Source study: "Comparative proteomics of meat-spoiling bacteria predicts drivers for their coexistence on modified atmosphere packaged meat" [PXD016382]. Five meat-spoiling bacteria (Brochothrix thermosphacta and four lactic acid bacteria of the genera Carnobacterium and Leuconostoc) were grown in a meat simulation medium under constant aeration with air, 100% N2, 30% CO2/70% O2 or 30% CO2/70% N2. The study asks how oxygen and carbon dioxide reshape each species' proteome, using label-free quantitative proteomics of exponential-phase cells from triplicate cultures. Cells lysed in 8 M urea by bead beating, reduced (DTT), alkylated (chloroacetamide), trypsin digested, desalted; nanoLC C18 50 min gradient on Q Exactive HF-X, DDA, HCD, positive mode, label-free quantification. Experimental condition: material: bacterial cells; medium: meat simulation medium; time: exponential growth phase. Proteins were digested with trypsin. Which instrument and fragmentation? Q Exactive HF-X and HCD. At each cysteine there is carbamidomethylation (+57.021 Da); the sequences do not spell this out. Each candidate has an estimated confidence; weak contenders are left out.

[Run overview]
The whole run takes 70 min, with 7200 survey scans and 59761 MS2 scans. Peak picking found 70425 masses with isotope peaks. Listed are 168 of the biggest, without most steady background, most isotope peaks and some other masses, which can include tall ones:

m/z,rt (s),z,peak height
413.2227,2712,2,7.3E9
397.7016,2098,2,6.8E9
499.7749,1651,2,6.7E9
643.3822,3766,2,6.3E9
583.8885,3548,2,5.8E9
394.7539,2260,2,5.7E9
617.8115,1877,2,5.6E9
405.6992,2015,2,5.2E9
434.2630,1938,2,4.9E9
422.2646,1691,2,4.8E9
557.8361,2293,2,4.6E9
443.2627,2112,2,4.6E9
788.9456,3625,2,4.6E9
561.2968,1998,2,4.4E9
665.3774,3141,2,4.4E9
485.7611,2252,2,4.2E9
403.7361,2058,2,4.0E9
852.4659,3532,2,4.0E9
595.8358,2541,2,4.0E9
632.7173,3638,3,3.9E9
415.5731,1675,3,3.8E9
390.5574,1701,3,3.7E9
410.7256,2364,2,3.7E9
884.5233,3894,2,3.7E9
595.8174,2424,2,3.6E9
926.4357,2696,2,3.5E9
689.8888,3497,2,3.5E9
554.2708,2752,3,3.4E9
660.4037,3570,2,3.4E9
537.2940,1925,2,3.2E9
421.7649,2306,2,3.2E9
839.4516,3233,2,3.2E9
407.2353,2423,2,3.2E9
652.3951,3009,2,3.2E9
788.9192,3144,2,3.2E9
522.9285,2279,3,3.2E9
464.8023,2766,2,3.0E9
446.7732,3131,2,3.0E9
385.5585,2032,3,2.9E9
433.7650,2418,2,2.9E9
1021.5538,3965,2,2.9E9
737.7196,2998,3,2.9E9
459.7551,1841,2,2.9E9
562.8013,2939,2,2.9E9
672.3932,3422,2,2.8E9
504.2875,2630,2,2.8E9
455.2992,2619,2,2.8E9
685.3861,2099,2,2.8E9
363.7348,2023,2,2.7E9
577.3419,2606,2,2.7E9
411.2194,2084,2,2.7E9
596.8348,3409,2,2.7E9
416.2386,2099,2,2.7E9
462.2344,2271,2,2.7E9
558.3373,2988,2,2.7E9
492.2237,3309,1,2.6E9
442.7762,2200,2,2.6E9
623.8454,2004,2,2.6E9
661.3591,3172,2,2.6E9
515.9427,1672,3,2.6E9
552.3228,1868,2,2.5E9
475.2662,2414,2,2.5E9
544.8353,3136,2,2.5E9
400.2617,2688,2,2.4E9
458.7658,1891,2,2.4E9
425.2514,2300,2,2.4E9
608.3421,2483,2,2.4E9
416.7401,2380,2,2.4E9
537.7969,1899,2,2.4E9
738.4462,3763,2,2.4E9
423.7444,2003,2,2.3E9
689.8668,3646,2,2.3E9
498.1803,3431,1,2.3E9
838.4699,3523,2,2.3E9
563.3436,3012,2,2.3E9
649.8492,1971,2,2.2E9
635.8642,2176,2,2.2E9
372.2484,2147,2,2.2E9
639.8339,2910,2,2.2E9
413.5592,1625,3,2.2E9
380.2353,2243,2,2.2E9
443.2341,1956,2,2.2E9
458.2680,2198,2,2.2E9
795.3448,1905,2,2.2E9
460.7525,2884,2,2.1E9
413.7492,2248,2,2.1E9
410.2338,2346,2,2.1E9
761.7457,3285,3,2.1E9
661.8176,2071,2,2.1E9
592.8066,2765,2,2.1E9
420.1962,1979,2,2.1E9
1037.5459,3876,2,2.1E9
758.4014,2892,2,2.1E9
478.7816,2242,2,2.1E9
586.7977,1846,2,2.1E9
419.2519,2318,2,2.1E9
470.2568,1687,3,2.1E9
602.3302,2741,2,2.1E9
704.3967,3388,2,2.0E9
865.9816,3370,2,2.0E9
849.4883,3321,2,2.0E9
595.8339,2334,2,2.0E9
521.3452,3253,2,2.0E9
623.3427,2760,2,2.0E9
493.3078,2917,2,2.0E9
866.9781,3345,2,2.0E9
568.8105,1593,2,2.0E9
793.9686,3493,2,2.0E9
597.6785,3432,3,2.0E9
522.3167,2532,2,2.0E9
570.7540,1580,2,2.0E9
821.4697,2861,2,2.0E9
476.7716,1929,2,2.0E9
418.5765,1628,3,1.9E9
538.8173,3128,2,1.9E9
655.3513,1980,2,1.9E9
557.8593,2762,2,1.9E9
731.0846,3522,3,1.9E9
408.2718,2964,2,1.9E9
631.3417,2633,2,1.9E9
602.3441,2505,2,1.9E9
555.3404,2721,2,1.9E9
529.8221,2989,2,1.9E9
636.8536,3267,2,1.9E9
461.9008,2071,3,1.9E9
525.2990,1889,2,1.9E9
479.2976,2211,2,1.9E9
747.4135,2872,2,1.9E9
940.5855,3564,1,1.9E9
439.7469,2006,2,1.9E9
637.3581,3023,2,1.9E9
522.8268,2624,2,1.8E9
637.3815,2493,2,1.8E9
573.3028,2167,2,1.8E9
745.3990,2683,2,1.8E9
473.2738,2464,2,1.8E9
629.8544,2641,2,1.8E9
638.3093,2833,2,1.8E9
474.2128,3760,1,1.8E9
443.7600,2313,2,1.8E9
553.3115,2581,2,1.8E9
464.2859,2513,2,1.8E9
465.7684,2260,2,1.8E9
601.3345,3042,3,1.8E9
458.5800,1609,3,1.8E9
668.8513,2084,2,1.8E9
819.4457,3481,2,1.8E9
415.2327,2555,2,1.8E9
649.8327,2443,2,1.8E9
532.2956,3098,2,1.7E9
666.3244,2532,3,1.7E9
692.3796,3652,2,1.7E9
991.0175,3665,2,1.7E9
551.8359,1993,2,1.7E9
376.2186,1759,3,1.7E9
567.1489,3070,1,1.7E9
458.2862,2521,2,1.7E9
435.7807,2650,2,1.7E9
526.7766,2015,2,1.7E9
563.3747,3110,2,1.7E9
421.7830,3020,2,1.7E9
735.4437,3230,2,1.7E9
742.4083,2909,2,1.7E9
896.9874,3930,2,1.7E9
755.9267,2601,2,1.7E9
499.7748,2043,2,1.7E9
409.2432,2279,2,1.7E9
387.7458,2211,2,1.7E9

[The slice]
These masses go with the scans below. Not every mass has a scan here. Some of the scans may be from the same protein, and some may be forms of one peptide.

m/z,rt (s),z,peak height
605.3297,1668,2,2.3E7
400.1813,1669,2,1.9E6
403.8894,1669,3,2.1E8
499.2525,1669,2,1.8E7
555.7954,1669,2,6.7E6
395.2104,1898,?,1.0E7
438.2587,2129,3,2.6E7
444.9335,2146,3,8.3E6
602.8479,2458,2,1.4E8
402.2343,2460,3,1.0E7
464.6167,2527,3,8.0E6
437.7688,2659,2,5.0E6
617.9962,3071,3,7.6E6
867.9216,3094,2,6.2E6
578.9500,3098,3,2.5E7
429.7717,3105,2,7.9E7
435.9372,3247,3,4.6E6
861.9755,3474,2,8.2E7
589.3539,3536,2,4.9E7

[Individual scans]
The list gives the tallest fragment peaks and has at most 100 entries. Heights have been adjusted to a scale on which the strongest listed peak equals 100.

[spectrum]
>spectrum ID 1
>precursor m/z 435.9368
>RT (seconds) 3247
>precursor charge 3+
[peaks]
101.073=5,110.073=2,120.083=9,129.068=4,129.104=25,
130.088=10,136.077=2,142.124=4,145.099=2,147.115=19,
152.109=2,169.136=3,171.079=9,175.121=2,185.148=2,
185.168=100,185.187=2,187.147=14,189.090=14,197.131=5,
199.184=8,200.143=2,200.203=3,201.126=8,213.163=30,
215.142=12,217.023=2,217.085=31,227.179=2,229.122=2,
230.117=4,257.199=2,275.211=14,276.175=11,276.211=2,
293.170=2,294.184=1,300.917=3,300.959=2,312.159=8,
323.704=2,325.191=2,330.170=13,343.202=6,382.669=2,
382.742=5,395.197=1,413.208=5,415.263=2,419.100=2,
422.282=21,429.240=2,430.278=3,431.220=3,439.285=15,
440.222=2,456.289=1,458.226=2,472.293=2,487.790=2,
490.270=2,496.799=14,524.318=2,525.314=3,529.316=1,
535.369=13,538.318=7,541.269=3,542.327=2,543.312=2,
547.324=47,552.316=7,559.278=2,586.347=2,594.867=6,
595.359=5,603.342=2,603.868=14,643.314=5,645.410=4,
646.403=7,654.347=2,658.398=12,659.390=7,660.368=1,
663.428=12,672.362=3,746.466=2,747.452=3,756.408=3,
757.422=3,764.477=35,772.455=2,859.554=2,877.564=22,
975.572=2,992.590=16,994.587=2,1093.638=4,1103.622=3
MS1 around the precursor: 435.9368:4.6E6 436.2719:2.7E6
Explained peaks:
  147.115 y1+ +K
  275.211 y2+ +K
  422.282 y3+ +F
  535.369 y4+ +I
  663.428 y5+ +Q
  764.477 y6+ +T
  382.742 y6++
  877.564 y7+ +L
  439.285 y7++
  992.590 y8+ +D
  496.799 y8++
  1093.638 y9+ +T
  547.324 y9++
  603.868 y10++ +L
  213.163 b2+ +VL
  429.240 b4+ +TD
  542.327 b5+ +L
  129.104 y1-H2O+
  130.088 y1-NH3+
  257.199 y2-H2O+
  646.403 y5-NH3+
  323.704 y5-NH3++
  746.466 y6-H2O+
  747.452 y6-NH3+
  859.554 y7-H2O+
  430.278 y7-H2O++
  975.572 y8-NH3+
  487.790 y8-H2O++
  538.318 y9-H2O++
  594.867 y10-H2O++
  595.359 y10-NH3++
  524.318 b5-H2O+
  185.168 a2+
  187.147 internal LT-CO
  189.090 internal TD-CO
  197.131 internal LT-H2O
  201.126 internal DL-CO
  215.142 internal LT
  217.085 internal TD
  229.122 internal DL
  230.117 internal TQ
  276.175 internal FK
  312.159 internal LTD-H2O
  325.191 internal LTQ-H2O
  330.170 internal LTD
  343.202 internal LTQ
  431.220 internal TDLT
  456.289 internal LTQI
  490.270 internal TQIF
  101.073 immonium Q
  120.083 immonium F
Potential peptides:
1. VLTDLTQIFKK (0.99)

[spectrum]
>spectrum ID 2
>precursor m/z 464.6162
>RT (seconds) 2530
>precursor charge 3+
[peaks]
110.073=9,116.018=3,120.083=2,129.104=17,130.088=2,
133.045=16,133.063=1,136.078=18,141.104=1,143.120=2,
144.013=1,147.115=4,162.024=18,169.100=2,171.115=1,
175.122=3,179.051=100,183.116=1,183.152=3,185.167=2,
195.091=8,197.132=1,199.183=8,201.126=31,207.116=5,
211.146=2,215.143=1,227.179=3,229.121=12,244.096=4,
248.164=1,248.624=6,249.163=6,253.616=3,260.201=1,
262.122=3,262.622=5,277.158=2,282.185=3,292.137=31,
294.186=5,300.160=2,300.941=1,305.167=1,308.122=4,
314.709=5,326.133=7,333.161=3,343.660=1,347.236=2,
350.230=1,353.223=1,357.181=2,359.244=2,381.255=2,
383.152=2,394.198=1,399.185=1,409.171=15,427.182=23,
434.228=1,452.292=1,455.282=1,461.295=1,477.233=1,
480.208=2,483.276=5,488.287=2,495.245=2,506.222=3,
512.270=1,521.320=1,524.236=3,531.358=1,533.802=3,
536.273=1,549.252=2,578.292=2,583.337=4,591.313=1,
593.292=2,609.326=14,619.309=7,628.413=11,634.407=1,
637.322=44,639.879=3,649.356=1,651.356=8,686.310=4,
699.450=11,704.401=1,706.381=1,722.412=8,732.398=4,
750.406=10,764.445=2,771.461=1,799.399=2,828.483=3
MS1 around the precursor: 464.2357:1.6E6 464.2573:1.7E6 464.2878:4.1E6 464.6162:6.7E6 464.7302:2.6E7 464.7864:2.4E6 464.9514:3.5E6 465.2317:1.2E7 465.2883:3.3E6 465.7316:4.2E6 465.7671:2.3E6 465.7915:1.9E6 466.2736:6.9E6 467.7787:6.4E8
Explained peaks:
  147.115 y1+ +K
  260.201 y2+ +I
  521.320 y4+ +FN
  634.407 y5+ +L
  771.461 y6+ +H
  828.483 y7+ +G
  483.276 y8++ +H
  533.802 y9++ +T
  583.337 y10++ +V
  639.879 y11++ +L
  227.179 b2+ +IL
  129.104 y1-H2O+
  130.088 y1-NH3+
  199.183 a2+
  110.073 immonium H
  120.083 immonium F
Potential peptides:
1. ILVTHGHLFNIK (0.90)
Further peaks fit a co-eluting peptide: YLYEIAR, 2+, precursor 464.26. Ions: y1+ 175.122, b2+ 277.158, y3+ 359.244, y4+ 488.287, y5+ 651.356, y6+ 764.445

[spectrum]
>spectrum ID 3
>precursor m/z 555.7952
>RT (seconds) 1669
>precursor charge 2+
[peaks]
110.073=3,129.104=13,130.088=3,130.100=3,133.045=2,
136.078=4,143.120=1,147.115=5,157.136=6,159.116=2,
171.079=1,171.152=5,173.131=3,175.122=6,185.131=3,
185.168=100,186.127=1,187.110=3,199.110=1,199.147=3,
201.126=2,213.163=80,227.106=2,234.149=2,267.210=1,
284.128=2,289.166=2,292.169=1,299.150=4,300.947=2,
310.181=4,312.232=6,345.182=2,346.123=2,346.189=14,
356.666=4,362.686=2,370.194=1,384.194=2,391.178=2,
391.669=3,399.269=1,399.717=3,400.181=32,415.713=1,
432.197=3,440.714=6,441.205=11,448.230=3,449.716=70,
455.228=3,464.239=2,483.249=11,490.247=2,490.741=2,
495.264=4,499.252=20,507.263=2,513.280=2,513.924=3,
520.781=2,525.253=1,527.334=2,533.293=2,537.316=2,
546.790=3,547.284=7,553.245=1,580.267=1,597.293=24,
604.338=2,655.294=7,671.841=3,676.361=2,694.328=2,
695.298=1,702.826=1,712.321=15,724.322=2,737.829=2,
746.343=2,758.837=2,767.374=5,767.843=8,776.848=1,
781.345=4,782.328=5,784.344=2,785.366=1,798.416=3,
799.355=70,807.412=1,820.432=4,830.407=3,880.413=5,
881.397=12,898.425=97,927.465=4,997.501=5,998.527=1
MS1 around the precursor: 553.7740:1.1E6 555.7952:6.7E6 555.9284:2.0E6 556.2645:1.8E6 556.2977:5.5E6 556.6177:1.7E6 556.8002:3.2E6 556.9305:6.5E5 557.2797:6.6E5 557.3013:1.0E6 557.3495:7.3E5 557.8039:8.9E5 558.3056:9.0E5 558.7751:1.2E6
Explained peaks:
  175.122 y1+ +R
  289.166 y2+ +N
  346.189 y3+ +G
  483.249 y4+ +H
  597.293 y5+ +N
  299.150 y5++
  712.321 y6+ +D
  356.666 y6++
  799.355 y7+ +S
  400.181 y7++
  898.425 y8+ +V
  449.716 y8++
  997.501 y9+ +V
  499.252 y9++
  213.163 b2+ +LV
  312.232 b3+ +V
  399.269 b4+ +S
  580.267 y5-NH3+
  695.298 y6-NH3+
  781.345 y7-H2O+
  782.328 y7-NH3+
  391.178 y7-H2O++
  391.669 y7-NH3++
  880.413 y8-H2O+
  881.397 y8-NH3+
  440.714 y8-H2O++
  441.205 y8-NH3++
  490.247 y9-H2O++
  490.741 y9-NH3++
  185.168 a2+
  546.790 prec-H2O++
  547.284 prec-NH3++
  159.116 internal VS-CO
  171.152 internal VV-CO
  187.110 internal VS
  199.147 internal VV
  110.073 immonium H
Potential peptides:
1. LVVSDNHGNR (0.99)

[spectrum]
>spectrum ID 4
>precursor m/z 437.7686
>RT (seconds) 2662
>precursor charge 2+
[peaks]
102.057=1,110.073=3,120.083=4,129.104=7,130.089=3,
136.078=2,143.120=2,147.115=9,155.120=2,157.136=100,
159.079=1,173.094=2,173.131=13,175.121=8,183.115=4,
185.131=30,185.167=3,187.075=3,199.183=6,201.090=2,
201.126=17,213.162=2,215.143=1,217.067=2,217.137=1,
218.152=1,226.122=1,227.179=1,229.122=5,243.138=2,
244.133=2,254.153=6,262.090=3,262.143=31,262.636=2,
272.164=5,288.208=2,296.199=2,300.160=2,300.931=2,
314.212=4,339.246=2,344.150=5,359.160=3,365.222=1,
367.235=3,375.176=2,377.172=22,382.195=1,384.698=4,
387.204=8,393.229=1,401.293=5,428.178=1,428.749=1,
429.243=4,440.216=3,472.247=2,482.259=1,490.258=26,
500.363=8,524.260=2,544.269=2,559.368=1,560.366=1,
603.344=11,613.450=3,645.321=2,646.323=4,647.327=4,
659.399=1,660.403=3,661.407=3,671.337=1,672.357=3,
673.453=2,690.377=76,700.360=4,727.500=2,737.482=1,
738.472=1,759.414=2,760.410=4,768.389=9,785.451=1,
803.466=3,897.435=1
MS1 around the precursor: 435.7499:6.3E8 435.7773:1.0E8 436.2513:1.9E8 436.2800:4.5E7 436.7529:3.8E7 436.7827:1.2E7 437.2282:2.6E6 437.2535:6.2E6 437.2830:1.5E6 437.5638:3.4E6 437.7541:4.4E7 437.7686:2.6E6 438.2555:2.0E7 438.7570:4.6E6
Explained peaks:
  175.121 y1+ +R
  288.208 y2+ +L
  401.293 y3+ +I
  500.363 y4+ +V
  613.450 y5+ +L
  727.500 y6+ +N
  262.090 b2+ +M(+15.99)N
  375.176 b3+ +L
Potential peptides:
1. M(+15.99)NLVILR (0.90)

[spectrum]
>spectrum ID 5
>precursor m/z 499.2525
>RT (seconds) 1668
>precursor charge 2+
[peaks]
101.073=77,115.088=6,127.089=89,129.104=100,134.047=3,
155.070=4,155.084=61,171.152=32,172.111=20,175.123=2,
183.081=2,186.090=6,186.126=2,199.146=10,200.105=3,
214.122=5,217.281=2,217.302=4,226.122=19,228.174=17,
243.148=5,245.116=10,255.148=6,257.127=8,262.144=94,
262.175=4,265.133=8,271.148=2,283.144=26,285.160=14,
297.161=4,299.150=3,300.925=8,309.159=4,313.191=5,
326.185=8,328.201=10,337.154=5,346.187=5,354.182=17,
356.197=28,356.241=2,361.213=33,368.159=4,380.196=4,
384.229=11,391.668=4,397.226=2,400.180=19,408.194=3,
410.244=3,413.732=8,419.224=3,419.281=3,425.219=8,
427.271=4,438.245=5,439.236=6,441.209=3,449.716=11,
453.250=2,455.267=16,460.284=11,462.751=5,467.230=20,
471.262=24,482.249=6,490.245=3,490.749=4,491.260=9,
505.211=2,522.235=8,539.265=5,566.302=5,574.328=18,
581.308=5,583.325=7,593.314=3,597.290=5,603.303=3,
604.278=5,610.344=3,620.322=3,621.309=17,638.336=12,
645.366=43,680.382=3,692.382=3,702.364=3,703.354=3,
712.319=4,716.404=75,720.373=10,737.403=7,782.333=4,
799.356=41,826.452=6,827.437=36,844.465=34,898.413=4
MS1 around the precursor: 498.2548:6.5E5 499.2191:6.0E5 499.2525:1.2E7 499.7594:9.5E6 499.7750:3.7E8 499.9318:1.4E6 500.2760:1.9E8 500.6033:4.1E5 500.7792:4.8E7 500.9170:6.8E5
Relative to scan 3, the neutral mass is about 113.09 Da lighter. The two peak together, so the shorter may have broken off the longer in the ion source. Recurring here: scan 3's y3+, y5+, y5++, y6+, y7+, y7++, y8+ and y8++. Shifted by that mass: that scan's b3+ to 199.146 (b2+ here).
Explained peaks:
  175.123 y1+ +R
  346.187 y3+ +GN
  597.290 y5+ +NH
  299.150 y5++
  712.319 y6+ +D
  799.356 y7+ +S
  400.180 y7++
  898.413 y8+ +V
  449.716 y8++
  199.146 b2+ +VV
  782.333 y7-NH3+
  391.668 y7-NH3++
  441.209 y8-NH3++
  171.152 a2+
  490.245 prec-H2O++
Potential peptides:
1. VVSDNHGNR (0.60)

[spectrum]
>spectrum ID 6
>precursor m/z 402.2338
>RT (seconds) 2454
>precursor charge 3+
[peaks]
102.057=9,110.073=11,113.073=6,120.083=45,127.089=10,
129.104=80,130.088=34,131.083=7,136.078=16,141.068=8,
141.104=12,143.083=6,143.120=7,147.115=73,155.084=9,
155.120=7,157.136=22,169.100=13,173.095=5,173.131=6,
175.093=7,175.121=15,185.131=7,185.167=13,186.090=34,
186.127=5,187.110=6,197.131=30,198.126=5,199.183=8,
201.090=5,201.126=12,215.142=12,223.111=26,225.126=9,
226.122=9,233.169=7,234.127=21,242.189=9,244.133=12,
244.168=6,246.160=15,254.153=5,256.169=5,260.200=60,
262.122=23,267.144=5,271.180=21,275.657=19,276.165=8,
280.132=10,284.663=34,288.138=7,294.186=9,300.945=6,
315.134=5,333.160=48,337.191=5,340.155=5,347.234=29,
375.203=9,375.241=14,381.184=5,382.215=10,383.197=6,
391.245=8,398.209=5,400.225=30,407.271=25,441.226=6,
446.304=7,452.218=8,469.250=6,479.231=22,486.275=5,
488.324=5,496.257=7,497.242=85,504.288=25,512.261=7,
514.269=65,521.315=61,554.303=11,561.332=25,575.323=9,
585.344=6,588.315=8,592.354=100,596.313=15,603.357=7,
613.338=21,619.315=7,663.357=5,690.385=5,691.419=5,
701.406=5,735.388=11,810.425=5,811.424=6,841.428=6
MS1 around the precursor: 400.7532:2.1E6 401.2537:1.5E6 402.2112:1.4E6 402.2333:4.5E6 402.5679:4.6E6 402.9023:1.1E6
Explained peaks:
  147.115 y1+ +K
  260.200 y2+ +L
  407.271 y3+ +F
  521.315 y4+ +N
  592.354 y5+ +A
  691.419 y6+ +V
  271.180 b3+ +KAA
  400.225 b4+ +E
  514.269 b5+ +N
  613.338 b6+ +V
  129.104 y1-H2O+
  130.088 y1-NH3+
  242.189 y2-H2O+
  504.288 y4-NH3+
  575.323 y5-NH3+
  254.153 b3-NH3+
  127.089 b3-H2O++
  382.215 b4-H2O+
  383.197 b4-NH3+
  496.257 b5-H2O+
  497.242 b5-NH3+
  596.313 b6-NH3+
  486.275 a5+
  585.344 a6+
  143.083 internal AA
  173.095 internal AE-CO
  186.090 internal AN
  201.090 internal AE
  234.127 internal NF-CO
  262.122 internal NF
  315.134 internal AEN
  333.160 internal ANF
  102.057 immonium E
  120.083 immonium F
Potential peptides:
1. KAAENVANFLK (0.99)

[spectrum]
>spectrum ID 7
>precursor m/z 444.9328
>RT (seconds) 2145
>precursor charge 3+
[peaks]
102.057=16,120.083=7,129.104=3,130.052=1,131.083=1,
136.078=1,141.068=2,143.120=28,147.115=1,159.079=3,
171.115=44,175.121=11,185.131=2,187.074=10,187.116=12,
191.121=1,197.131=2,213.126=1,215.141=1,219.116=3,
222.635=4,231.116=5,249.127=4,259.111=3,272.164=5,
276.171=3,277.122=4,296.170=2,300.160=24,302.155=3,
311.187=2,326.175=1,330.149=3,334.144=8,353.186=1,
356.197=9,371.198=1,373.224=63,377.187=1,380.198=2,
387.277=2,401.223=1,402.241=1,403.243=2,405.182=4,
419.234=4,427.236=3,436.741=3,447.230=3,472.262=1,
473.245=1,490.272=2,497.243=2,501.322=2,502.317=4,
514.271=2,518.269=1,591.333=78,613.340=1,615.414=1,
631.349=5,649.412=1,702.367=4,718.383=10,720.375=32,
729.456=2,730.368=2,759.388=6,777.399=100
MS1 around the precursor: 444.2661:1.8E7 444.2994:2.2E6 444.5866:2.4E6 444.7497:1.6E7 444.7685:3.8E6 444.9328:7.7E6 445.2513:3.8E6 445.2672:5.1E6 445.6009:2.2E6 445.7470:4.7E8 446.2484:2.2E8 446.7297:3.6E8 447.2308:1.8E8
Compared with scan 6, this peptide measures about 128.10 Da heavier. Recurring here: that scan's b5+, b6+ and y1+. Moved by the same mass: scan 6's y4+ to 649.412 (y5+ here).
Explained peaks:
  147.115 y1+ +K
  649.412 y5+
  514.271 b5+
  613.340 b6+ +V
  473.245 b9++ +ANF
  129.104 y1-H2O+
  497.243 b5-NH3+
  249.127 b5-NH3++
  102.057 immonium E
  120.083 immonium F
Potential peptides:
1. KAAENVANFLKK (0.90)

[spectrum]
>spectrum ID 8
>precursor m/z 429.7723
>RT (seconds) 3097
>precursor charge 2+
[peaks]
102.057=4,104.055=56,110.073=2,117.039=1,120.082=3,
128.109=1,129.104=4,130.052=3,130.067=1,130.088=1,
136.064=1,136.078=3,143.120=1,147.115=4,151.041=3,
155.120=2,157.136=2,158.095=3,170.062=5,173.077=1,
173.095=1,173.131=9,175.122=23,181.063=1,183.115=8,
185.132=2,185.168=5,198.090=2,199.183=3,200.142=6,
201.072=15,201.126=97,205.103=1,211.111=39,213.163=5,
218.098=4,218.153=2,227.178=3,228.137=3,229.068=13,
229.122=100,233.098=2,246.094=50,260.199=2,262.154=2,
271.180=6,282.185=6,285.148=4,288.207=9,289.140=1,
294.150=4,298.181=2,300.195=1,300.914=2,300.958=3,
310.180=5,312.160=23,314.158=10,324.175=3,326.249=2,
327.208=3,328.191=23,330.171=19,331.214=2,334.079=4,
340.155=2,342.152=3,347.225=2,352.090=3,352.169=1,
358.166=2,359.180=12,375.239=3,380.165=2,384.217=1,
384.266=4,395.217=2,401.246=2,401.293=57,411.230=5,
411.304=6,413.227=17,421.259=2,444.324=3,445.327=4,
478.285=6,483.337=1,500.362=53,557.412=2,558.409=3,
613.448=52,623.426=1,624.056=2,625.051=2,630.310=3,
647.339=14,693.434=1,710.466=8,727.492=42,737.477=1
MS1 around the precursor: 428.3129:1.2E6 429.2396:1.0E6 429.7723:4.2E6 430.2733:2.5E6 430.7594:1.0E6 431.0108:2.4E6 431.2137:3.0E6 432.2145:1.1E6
Compared with scan 4, the neutral mass is about 15.99 Da lighter. Shared peaks include scan 4's y1+, y2+, y3+, y4+, y5+ and y6+. Moved by the same mass: scan 4's b2+ to 246.094, b3+ to 359.180.
Explained peaks:
  175.122 y1+ +R
  288.207 y2+ +L
  401.293 y3+ +I
  500.362 y4+ +V
  613.448 y5+ +L
  727.492 y6+ +N
  246.094 b2+ +MN
  359.180 b3+ +L
  158.095 y1-NH3+
  271.180 y2-NH3+
  384.266 y3-NH3+
  483.337 y4-NH3+
  710.466 y6-NH3+
  229.068 b2-NH3+
  342.152 b3-NH3+
  218.098 a2+
  421.259 prec-NH3++
  185.168 internal LV-CO
  199.183 internal IL-CO
  200.142 internal NL-CO
  213.163 internal LV
  227.178 internal IL
  228.137 internal NL
  326.249 internal LVI
  327.208 internal NLV
  104.055 immonium M
Potential peptides:
1. MNLVILR (0.99)

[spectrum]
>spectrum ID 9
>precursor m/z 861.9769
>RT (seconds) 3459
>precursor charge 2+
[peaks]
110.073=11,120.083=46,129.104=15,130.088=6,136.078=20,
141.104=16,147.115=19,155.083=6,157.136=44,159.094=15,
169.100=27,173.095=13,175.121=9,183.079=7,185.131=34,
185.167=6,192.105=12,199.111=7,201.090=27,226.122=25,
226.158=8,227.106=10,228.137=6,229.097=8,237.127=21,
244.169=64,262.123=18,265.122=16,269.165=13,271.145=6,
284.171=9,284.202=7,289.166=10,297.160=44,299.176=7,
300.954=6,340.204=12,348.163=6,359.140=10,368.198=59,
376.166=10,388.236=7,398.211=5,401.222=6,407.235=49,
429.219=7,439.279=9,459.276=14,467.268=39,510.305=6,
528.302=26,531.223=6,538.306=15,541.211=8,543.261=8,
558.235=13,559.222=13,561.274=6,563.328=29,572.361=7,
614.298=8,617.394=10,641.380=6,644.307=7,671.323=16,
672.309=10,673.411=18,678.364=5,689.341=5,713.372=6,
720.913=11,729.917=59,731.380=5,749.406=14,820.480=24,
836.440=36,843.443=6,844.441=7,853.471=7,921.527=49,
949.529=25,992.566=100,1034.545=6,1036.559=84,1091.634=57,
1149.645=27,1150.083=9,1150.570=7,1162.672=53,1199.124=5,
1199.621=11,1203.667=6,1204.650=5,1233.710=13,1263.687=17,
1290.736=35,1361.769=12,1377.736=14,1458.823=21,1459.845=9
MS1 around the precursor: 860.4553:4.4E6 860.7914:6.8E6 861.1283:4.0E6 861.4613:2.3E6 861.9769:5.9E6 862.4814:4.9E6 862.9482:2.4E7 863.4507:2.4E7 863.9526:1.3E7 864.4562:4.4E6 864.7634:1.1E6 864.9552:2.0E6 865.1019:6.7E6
Explained peaks:
  175.121 y1+ +R
  289.166 y2+ +N
  388.236 y3+ +V
  459.276 y4+ +A
  572.361 y5+ +L
  673.411 y6+ +T
  820.480 y7+ +F
  921.527 y8+ +T
  992.566 y9+ +A
  1091.634 y10+ +V
  1162.672 y11+ +A
  1233.710 y12+ +A
  1290.736 y13+ +G
  1361.769 y14+ +A
  1458.823 y15+ +P
  729.917 y15++
  265.122 b2+ +YT
  561.274 b6+
  731.380 b8+ +AV
  720.913 y15-H2O++
  543.261 b6-H2O+
  614.298 b7-H2O+
  713.372 b8-H2O+
  237.127 a2+
  226.122 internal PAG
  271.145 internal AGAA
  284.202 internal LAV
  297.160 internal PAGA
  299.176 internal GAAV
  368.198 internal PAGAA
  467.268 internal PAGAAV
  120.083 immonium F
  136.078 immonium Y
Potential peptides:
1. YTPAGAAVATFTLAVNR (0.99)
Further peaks fit a co-eluting peptide: EAFNNLSLSWGVYPK, 2+, precursor 862.95. Ions: y1+ 147.115, b2+ 201.090, y2+ 244.169, y3+ 407.235, y5+ 563.328, y6+ 749.406, y7+ 836.440, y8+ 949.529, y9+ 1036.559, y10+ 1149.645, y11+ 1263.687, y12+ 1377.736

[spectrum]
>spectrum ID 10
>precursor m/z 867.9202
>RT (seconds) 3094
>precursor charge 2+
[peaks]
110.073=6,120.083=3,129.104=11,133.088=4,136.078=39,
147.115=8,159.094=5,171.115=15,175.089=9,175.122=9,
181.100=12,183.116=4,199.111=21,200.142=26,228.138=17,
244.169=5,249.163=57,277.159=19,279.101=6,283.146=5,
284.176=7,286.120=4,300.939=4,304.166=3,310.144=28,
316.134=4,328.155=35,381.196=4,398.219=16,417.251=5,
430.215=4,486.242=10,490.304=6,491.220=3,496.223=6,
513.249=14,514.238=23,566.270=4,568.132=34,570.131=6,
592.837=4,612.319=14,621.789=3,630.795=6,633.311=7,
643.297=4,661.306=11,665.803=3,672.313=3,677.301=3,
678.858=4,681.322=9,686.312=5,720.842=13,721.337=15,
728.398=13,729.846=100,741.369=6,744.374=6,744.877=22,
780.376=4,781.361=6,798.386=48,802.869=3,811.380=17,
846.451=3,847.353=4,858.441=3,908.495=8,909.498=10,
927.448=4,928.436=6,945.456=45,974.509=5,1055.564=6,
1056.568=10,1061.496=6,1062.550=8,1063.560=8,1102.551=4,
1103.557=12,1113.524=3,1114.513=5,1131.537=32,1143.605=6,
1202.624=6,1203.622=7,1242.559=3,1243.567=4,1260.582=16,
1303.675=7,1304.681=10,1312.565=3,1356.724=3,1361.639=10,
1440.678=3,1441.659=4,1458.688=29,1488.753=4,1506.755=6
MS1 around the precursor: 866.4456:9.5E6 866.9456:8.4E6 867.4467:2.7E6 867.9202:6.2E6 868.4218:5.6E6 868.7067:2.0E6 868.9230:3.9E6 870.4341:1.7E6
Explained peaks:
  147.115 y1+ +K
  284.176 y2+ +H
  398.219 y3+ +N
  513.249 y4+ +D
  612.319 y5+ +V
  741.369 y6+ +E
  798.386 y7+ +G
  945.456 y8+ +F
  1131.537 y9+ +W
  566.270 y9++
  1260.582 y10+ +E
  630.795 y10++
  1361.639 y11+ +T
  681.322 y11++
  1458.688 y12+ +P
  729.846 y12++
  811.380 y13++ +Y
  277.159 b2+ +IY
  129.104 y1-H2O+
  381.196 y3-NH3+
  496.223 y4-NH3+
  780.376 y7-H2O+
  781.361 y7-NH3+
  927.448 y8-H2O+
  928.436 y8-NH3+
  1113.524 y9-H2O+
  1114.513 y9-NH3+
  1243.567 y10-NH3+
  621.789 y10-H2O++
  672.313 y11-H2O++
  1440.678 y12-H2O+
  1441.659 y12-NH3+
  720.842 y12-H2O++
  721.337 y12-NH3++
  802.869 y13-NH3++
  249.163 a2+
  171.115 internal PT-CO
  181.100 internal PT-H2O
  199.111 internal PT
  310.144 internal PTE-H2O
  316.134 internal EW
  328.155 internal PTE
  491.220 internal YPTE
  514.238 internal PTEW
  661.306 internal PTEWF
  110.073 immonium H
  120.083 immonium F
  136.078 immonium Y
  159.094 immonium W
Potential peptides:
1. IYPTEWFGEVDNHK (0.99)

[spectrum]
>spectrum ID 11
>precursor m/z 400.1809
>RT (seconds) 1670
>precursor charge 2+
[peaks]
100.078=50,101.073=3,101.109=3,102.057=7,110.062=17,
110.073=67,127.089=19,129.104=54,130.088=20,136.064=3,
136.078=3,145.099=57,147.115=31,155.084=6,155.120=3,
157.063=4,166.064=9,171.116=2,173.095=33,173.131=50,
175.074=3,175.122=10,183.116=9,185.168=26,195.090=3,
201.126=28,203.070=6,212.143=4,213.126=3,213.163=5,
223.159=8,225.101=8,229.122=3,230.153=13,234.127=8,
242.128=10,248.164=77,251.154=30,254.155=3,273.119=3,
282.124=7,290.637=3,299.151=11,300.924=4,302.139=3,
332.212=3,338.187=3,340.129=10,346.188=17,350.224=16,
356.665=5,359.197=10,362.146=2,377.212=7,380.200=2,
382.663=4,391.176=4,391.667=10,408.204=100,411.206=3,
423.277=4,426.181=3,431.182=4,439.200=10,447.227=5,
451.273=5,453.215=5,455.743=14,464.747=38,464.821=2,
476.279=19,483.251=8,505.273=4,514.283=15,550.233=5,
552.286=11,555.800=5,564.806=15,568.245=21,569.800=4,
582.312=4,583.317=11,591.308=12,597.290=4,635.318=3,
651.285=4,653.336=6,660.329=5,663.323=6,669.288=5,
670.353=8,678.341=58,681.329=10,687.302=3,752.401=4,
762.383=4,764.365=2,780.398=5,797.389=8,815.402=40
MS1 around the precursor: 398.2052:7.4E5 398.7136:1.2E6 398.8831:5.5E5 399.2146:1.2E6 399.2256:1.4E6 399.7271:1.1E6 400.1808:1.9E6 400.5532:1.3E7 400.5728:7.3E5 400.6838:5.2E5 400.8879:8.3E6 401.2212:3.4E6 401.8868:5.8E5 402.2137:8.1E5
Against scan 3, the neutral mass is about 311.23 Da lighter. The two peak together, so the shorter may have broken off the longer in the ion source. Recurring here: that scan's y1+, y3+, y4+, y5+, y5++ and y6++.
Explained peaks:
  175.122 y1+ +R
  346.188 y3+ +GN
  483.251 y4+ +H
  242.128 y4++
  597.290 y5+ +N
  299.151 y5++
  356.665 y6++ +D
  203.070 b2+ +SD
  290.637 y5-NH3++
  175.074 a2+
  391.176 prec-H2O++
  391.667 prec-NH3++
  110.073 immonium H
Potential peptides:
1. SDNHGNR (0.60)

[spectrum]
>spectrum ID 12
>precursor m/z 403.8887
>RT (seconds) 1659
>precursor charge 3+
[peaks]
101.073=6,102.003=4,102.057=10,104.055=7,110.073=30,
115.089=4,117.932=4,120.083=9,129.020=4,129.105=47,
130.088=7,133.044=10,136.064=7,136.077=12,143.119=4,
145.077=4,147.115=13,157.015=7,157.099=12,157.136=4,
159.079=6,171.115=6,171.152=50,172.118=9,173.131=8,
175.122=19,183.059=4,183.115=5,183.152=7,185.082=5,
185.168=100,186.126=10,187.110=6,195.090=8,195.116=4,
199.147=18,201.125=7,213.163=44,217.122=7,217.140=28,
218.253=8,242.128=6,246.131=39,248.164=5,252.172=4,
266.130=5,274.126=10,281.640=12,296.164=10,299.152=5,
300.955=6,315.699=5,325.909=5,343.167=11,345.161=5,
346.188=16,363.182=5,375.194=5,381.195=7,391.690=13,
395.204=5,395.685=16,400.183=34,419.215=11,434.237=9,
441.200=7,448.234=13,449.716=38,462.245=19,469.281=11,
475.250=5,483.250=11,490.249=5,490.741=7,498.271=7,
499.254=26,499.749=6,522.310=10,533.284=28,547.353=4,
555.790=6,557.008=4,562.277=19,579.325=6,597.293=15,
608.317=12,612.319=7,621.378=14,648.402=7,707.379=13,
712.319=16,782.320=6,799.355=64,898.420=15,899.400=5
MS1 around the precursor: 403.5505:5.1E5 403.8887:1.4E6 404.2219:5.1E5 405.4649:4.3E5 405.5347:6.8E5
Relative to scan 3, this peptide measures about 99.07 Da heavier. The two peak together, so the shorter may have broken off the longer in the ion source. Shared peaks include that scan's y5+, y5++, y6+, y7+, y7++, y8+, y8++ and y9++.
Explained peaks:
  175.122 y1+ +R
  346.188 y3+ +GN
  483.250 y4+ +H
  242.128 y4++
  597.293 y5+ +N
  299.152 y5++
  712.319 y6+ +D
  799.355 y7+ +S
  400.183 y7++
  898.420 y8+ +V
  449.716 y8++
  499.254 y9++ +V
  555.790 y10++ +L
  213.163 b2+ +VL
  782.320 y7-NH3+
  441.200 y8-NH3++
  490.249 y9-H2O++
  490.741 y9-NH3++
  185.168 a2+
  110.073 immonium H
Potential peptides:
1. VLVVSDNHGNR (0.99)

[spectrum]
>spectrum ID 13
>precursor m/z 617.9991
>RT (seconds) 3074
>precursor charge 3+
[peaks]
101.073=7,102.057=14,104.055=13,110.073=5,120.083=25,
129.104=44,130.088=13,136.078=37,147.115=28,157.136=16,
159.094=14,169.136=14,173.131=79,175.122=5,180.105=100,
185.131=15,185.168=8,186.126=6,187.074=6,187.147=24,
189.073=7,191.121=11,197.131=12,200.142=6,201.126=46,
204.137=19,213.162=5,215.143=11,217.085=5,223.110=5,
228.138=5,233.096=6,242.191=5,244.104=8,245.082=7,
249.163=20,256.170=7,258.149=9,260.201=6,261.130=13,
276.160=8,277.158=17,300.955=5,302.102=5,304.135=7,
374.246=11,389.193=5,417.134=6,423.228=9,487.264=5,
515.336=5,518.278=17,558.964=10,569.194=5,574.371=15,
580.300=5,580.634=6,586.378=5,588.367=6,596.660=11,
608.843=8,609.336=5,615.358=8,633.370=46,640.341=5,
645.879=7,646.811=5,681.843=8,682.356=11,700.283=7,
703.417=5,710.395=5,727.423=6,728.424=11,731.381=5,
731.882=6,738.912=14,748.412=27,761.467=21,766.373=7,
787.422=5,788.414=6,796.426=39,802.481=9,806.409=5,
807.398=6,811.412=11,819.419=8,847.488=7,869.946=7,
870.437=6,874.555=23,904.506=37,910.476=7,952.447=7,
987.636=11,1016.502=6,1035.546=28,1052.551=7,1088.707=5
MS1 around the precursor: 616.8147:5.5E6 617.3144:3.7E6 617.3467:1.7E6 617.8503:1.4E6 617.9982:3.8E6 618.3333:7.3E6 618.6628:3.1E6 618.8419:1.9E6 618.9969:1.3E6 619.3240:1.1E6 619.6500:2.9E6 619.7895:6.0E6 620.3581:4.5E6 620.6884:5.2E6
Explained peaks: no assignments
Potential peptides: unassigned

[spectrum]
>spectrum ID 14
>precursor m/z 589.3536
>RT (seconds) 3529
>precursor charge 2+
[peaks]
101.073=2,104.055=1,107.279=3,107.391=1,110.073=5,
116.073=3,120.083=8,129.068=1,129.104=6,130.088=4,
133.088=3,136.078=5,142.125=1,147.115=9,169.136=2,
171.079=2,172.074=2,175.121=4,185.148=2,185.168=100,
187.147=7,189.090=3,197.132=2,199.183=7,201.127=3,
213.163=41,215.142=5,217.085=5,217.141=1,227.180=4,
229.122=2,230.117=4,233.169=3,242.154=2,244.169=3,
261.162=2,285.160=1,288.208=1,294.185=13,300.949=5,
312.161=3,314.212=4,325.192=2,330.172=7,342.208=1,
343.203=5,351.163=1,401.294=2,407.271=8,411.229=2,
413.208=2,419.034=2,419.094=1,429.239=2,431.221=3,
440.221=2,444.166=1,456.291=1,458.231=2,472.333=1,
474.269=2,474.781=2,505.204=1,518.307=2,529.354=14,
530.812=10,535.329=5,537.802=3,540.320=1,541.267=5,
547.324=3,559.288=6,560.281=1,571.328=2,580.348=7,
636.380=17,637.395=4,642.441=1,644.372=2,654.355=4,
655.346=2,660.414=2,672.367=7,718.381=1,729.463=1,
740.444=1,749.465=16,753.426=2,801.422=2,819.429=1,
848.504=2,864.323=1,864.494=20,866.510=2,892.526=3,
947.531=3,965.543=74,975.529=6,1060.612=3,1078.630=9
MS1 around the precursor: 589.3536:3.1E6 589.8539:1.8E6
Compared with scan 1, the neutral mass is about 128.10 Da lighter. Shared peaks include scan 1's b2+, b4+ and y1+. Moved by the same mass: scan 1's y3+ to 294.185 (y2+ here), y4+ to 407.271 (y3+ here), y5+ to 535.329 (y4+ here), y6+ to 636.380 (y5+ here), y7+ to 749.465 (y6+ here).
Explained peaks:
  147.115 y1+ +K
  294.185 y2+ +F
  407.271 y3+ +I
  535.329 y4+ +Q
  636.380 y5+ +T
  749.465 y6+ +L
  864.494 y7+ +D
  965.543 y8+ +T
  1078.630 y9+ +L
  213.163 b2+ +VL
  314.212 b3+ +T
  429.239 b4+ +D
  129.104 y1-H2O+
  130.088 y1-NH3+
  518.307 y4-NH3+
  947.531 y8-H2O+
  474.269 y8-H2O++
  1060.612 y9-H2O+
  530.812 y9-H2O++
  411.229 b4-H2O+
  753.426 b7-H2O+
  866.510 b8-H2O+
  185.168 a2+
  580.348 prec-H2O++
  187.147 internal LT-CO
  189.090 internal TD-CO
  197.132 internal LT-H2O
  201.127 internal DL-CO
  215.142 internal LT
  217.085 internal TD
  229.122 internal DL
  230.117 internal TQ
  233.169 internal IF-CO
  242.154 internal QI
  261.162 internal IF
  312.161 internal LTD-H2O
  325.192 internal LTQ-H2O
  330.172 internal LTD
  343.203 internal LTQ
  431.221 internal TDLT
  456.291 internal LTQI
  458.231 internal DLTQ
  101.073 immonium Q
  120.083 immonium F
Potential peptides:
1. VLTDLTQIFK (0.99)

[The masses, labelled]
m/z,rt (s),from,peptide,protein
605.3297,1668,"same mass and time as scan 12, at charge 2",VLVVSDNHGNR,ysnB
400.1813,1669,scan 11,SDNHGNR (uncertain),"ysnB, if the peptide is right"
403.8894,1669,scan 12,VLVVSDNHGNR,ysnB
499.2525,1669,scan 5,VVSDNHGNR (uncertain),"ysnB, if the peptide is right"
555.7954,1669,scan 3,LVVSDNHGNR,ysnB
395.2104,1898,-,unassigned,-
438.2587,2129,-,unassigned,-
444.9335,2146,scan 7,KAAENVANFLKK,ssbA
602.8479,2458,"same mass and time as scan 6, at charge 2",KAAENVANFLK,ssbA
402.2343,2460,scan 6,KAAENVANFLK,ssbA
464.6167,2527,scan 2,ILVTHGHLFNIK,ysnB
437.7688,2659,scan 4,M(+15.99)NLVILR,ysnB
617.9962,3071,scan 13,unassigned,-
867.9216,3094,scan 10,IYPTEWFGEVDNHK,ysnB
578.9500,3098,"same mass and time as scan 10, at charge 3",IYPTEWFGEVDNHK,ysnB
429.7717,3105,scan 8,MNLVILR,ysnB
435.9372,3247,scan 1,VLTDLTQIFKK,ysnB
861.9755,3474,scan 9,YTPAGAAVATFTLAVNR,ssbA
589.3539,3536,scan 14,VLTDLTQIFK,ysnB

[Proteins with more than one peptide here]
- Scans 1, 2, 3, 4, 8, 10, 12 and 14: 7 peptides of Phosphoesterase (ysnB, A0A1D2KT03). These scans cover residues 3-13, 60-92 and 159-169 of its 169 residues. Scans 5 and 11 may belong here too.
- Scans 6, 7 and 9: 3 peptides of Single-stranded DNA-binding protein (ssbA, A0A1D2M051). These scans cover residues 19-35 and 56-67 of its 179 residues.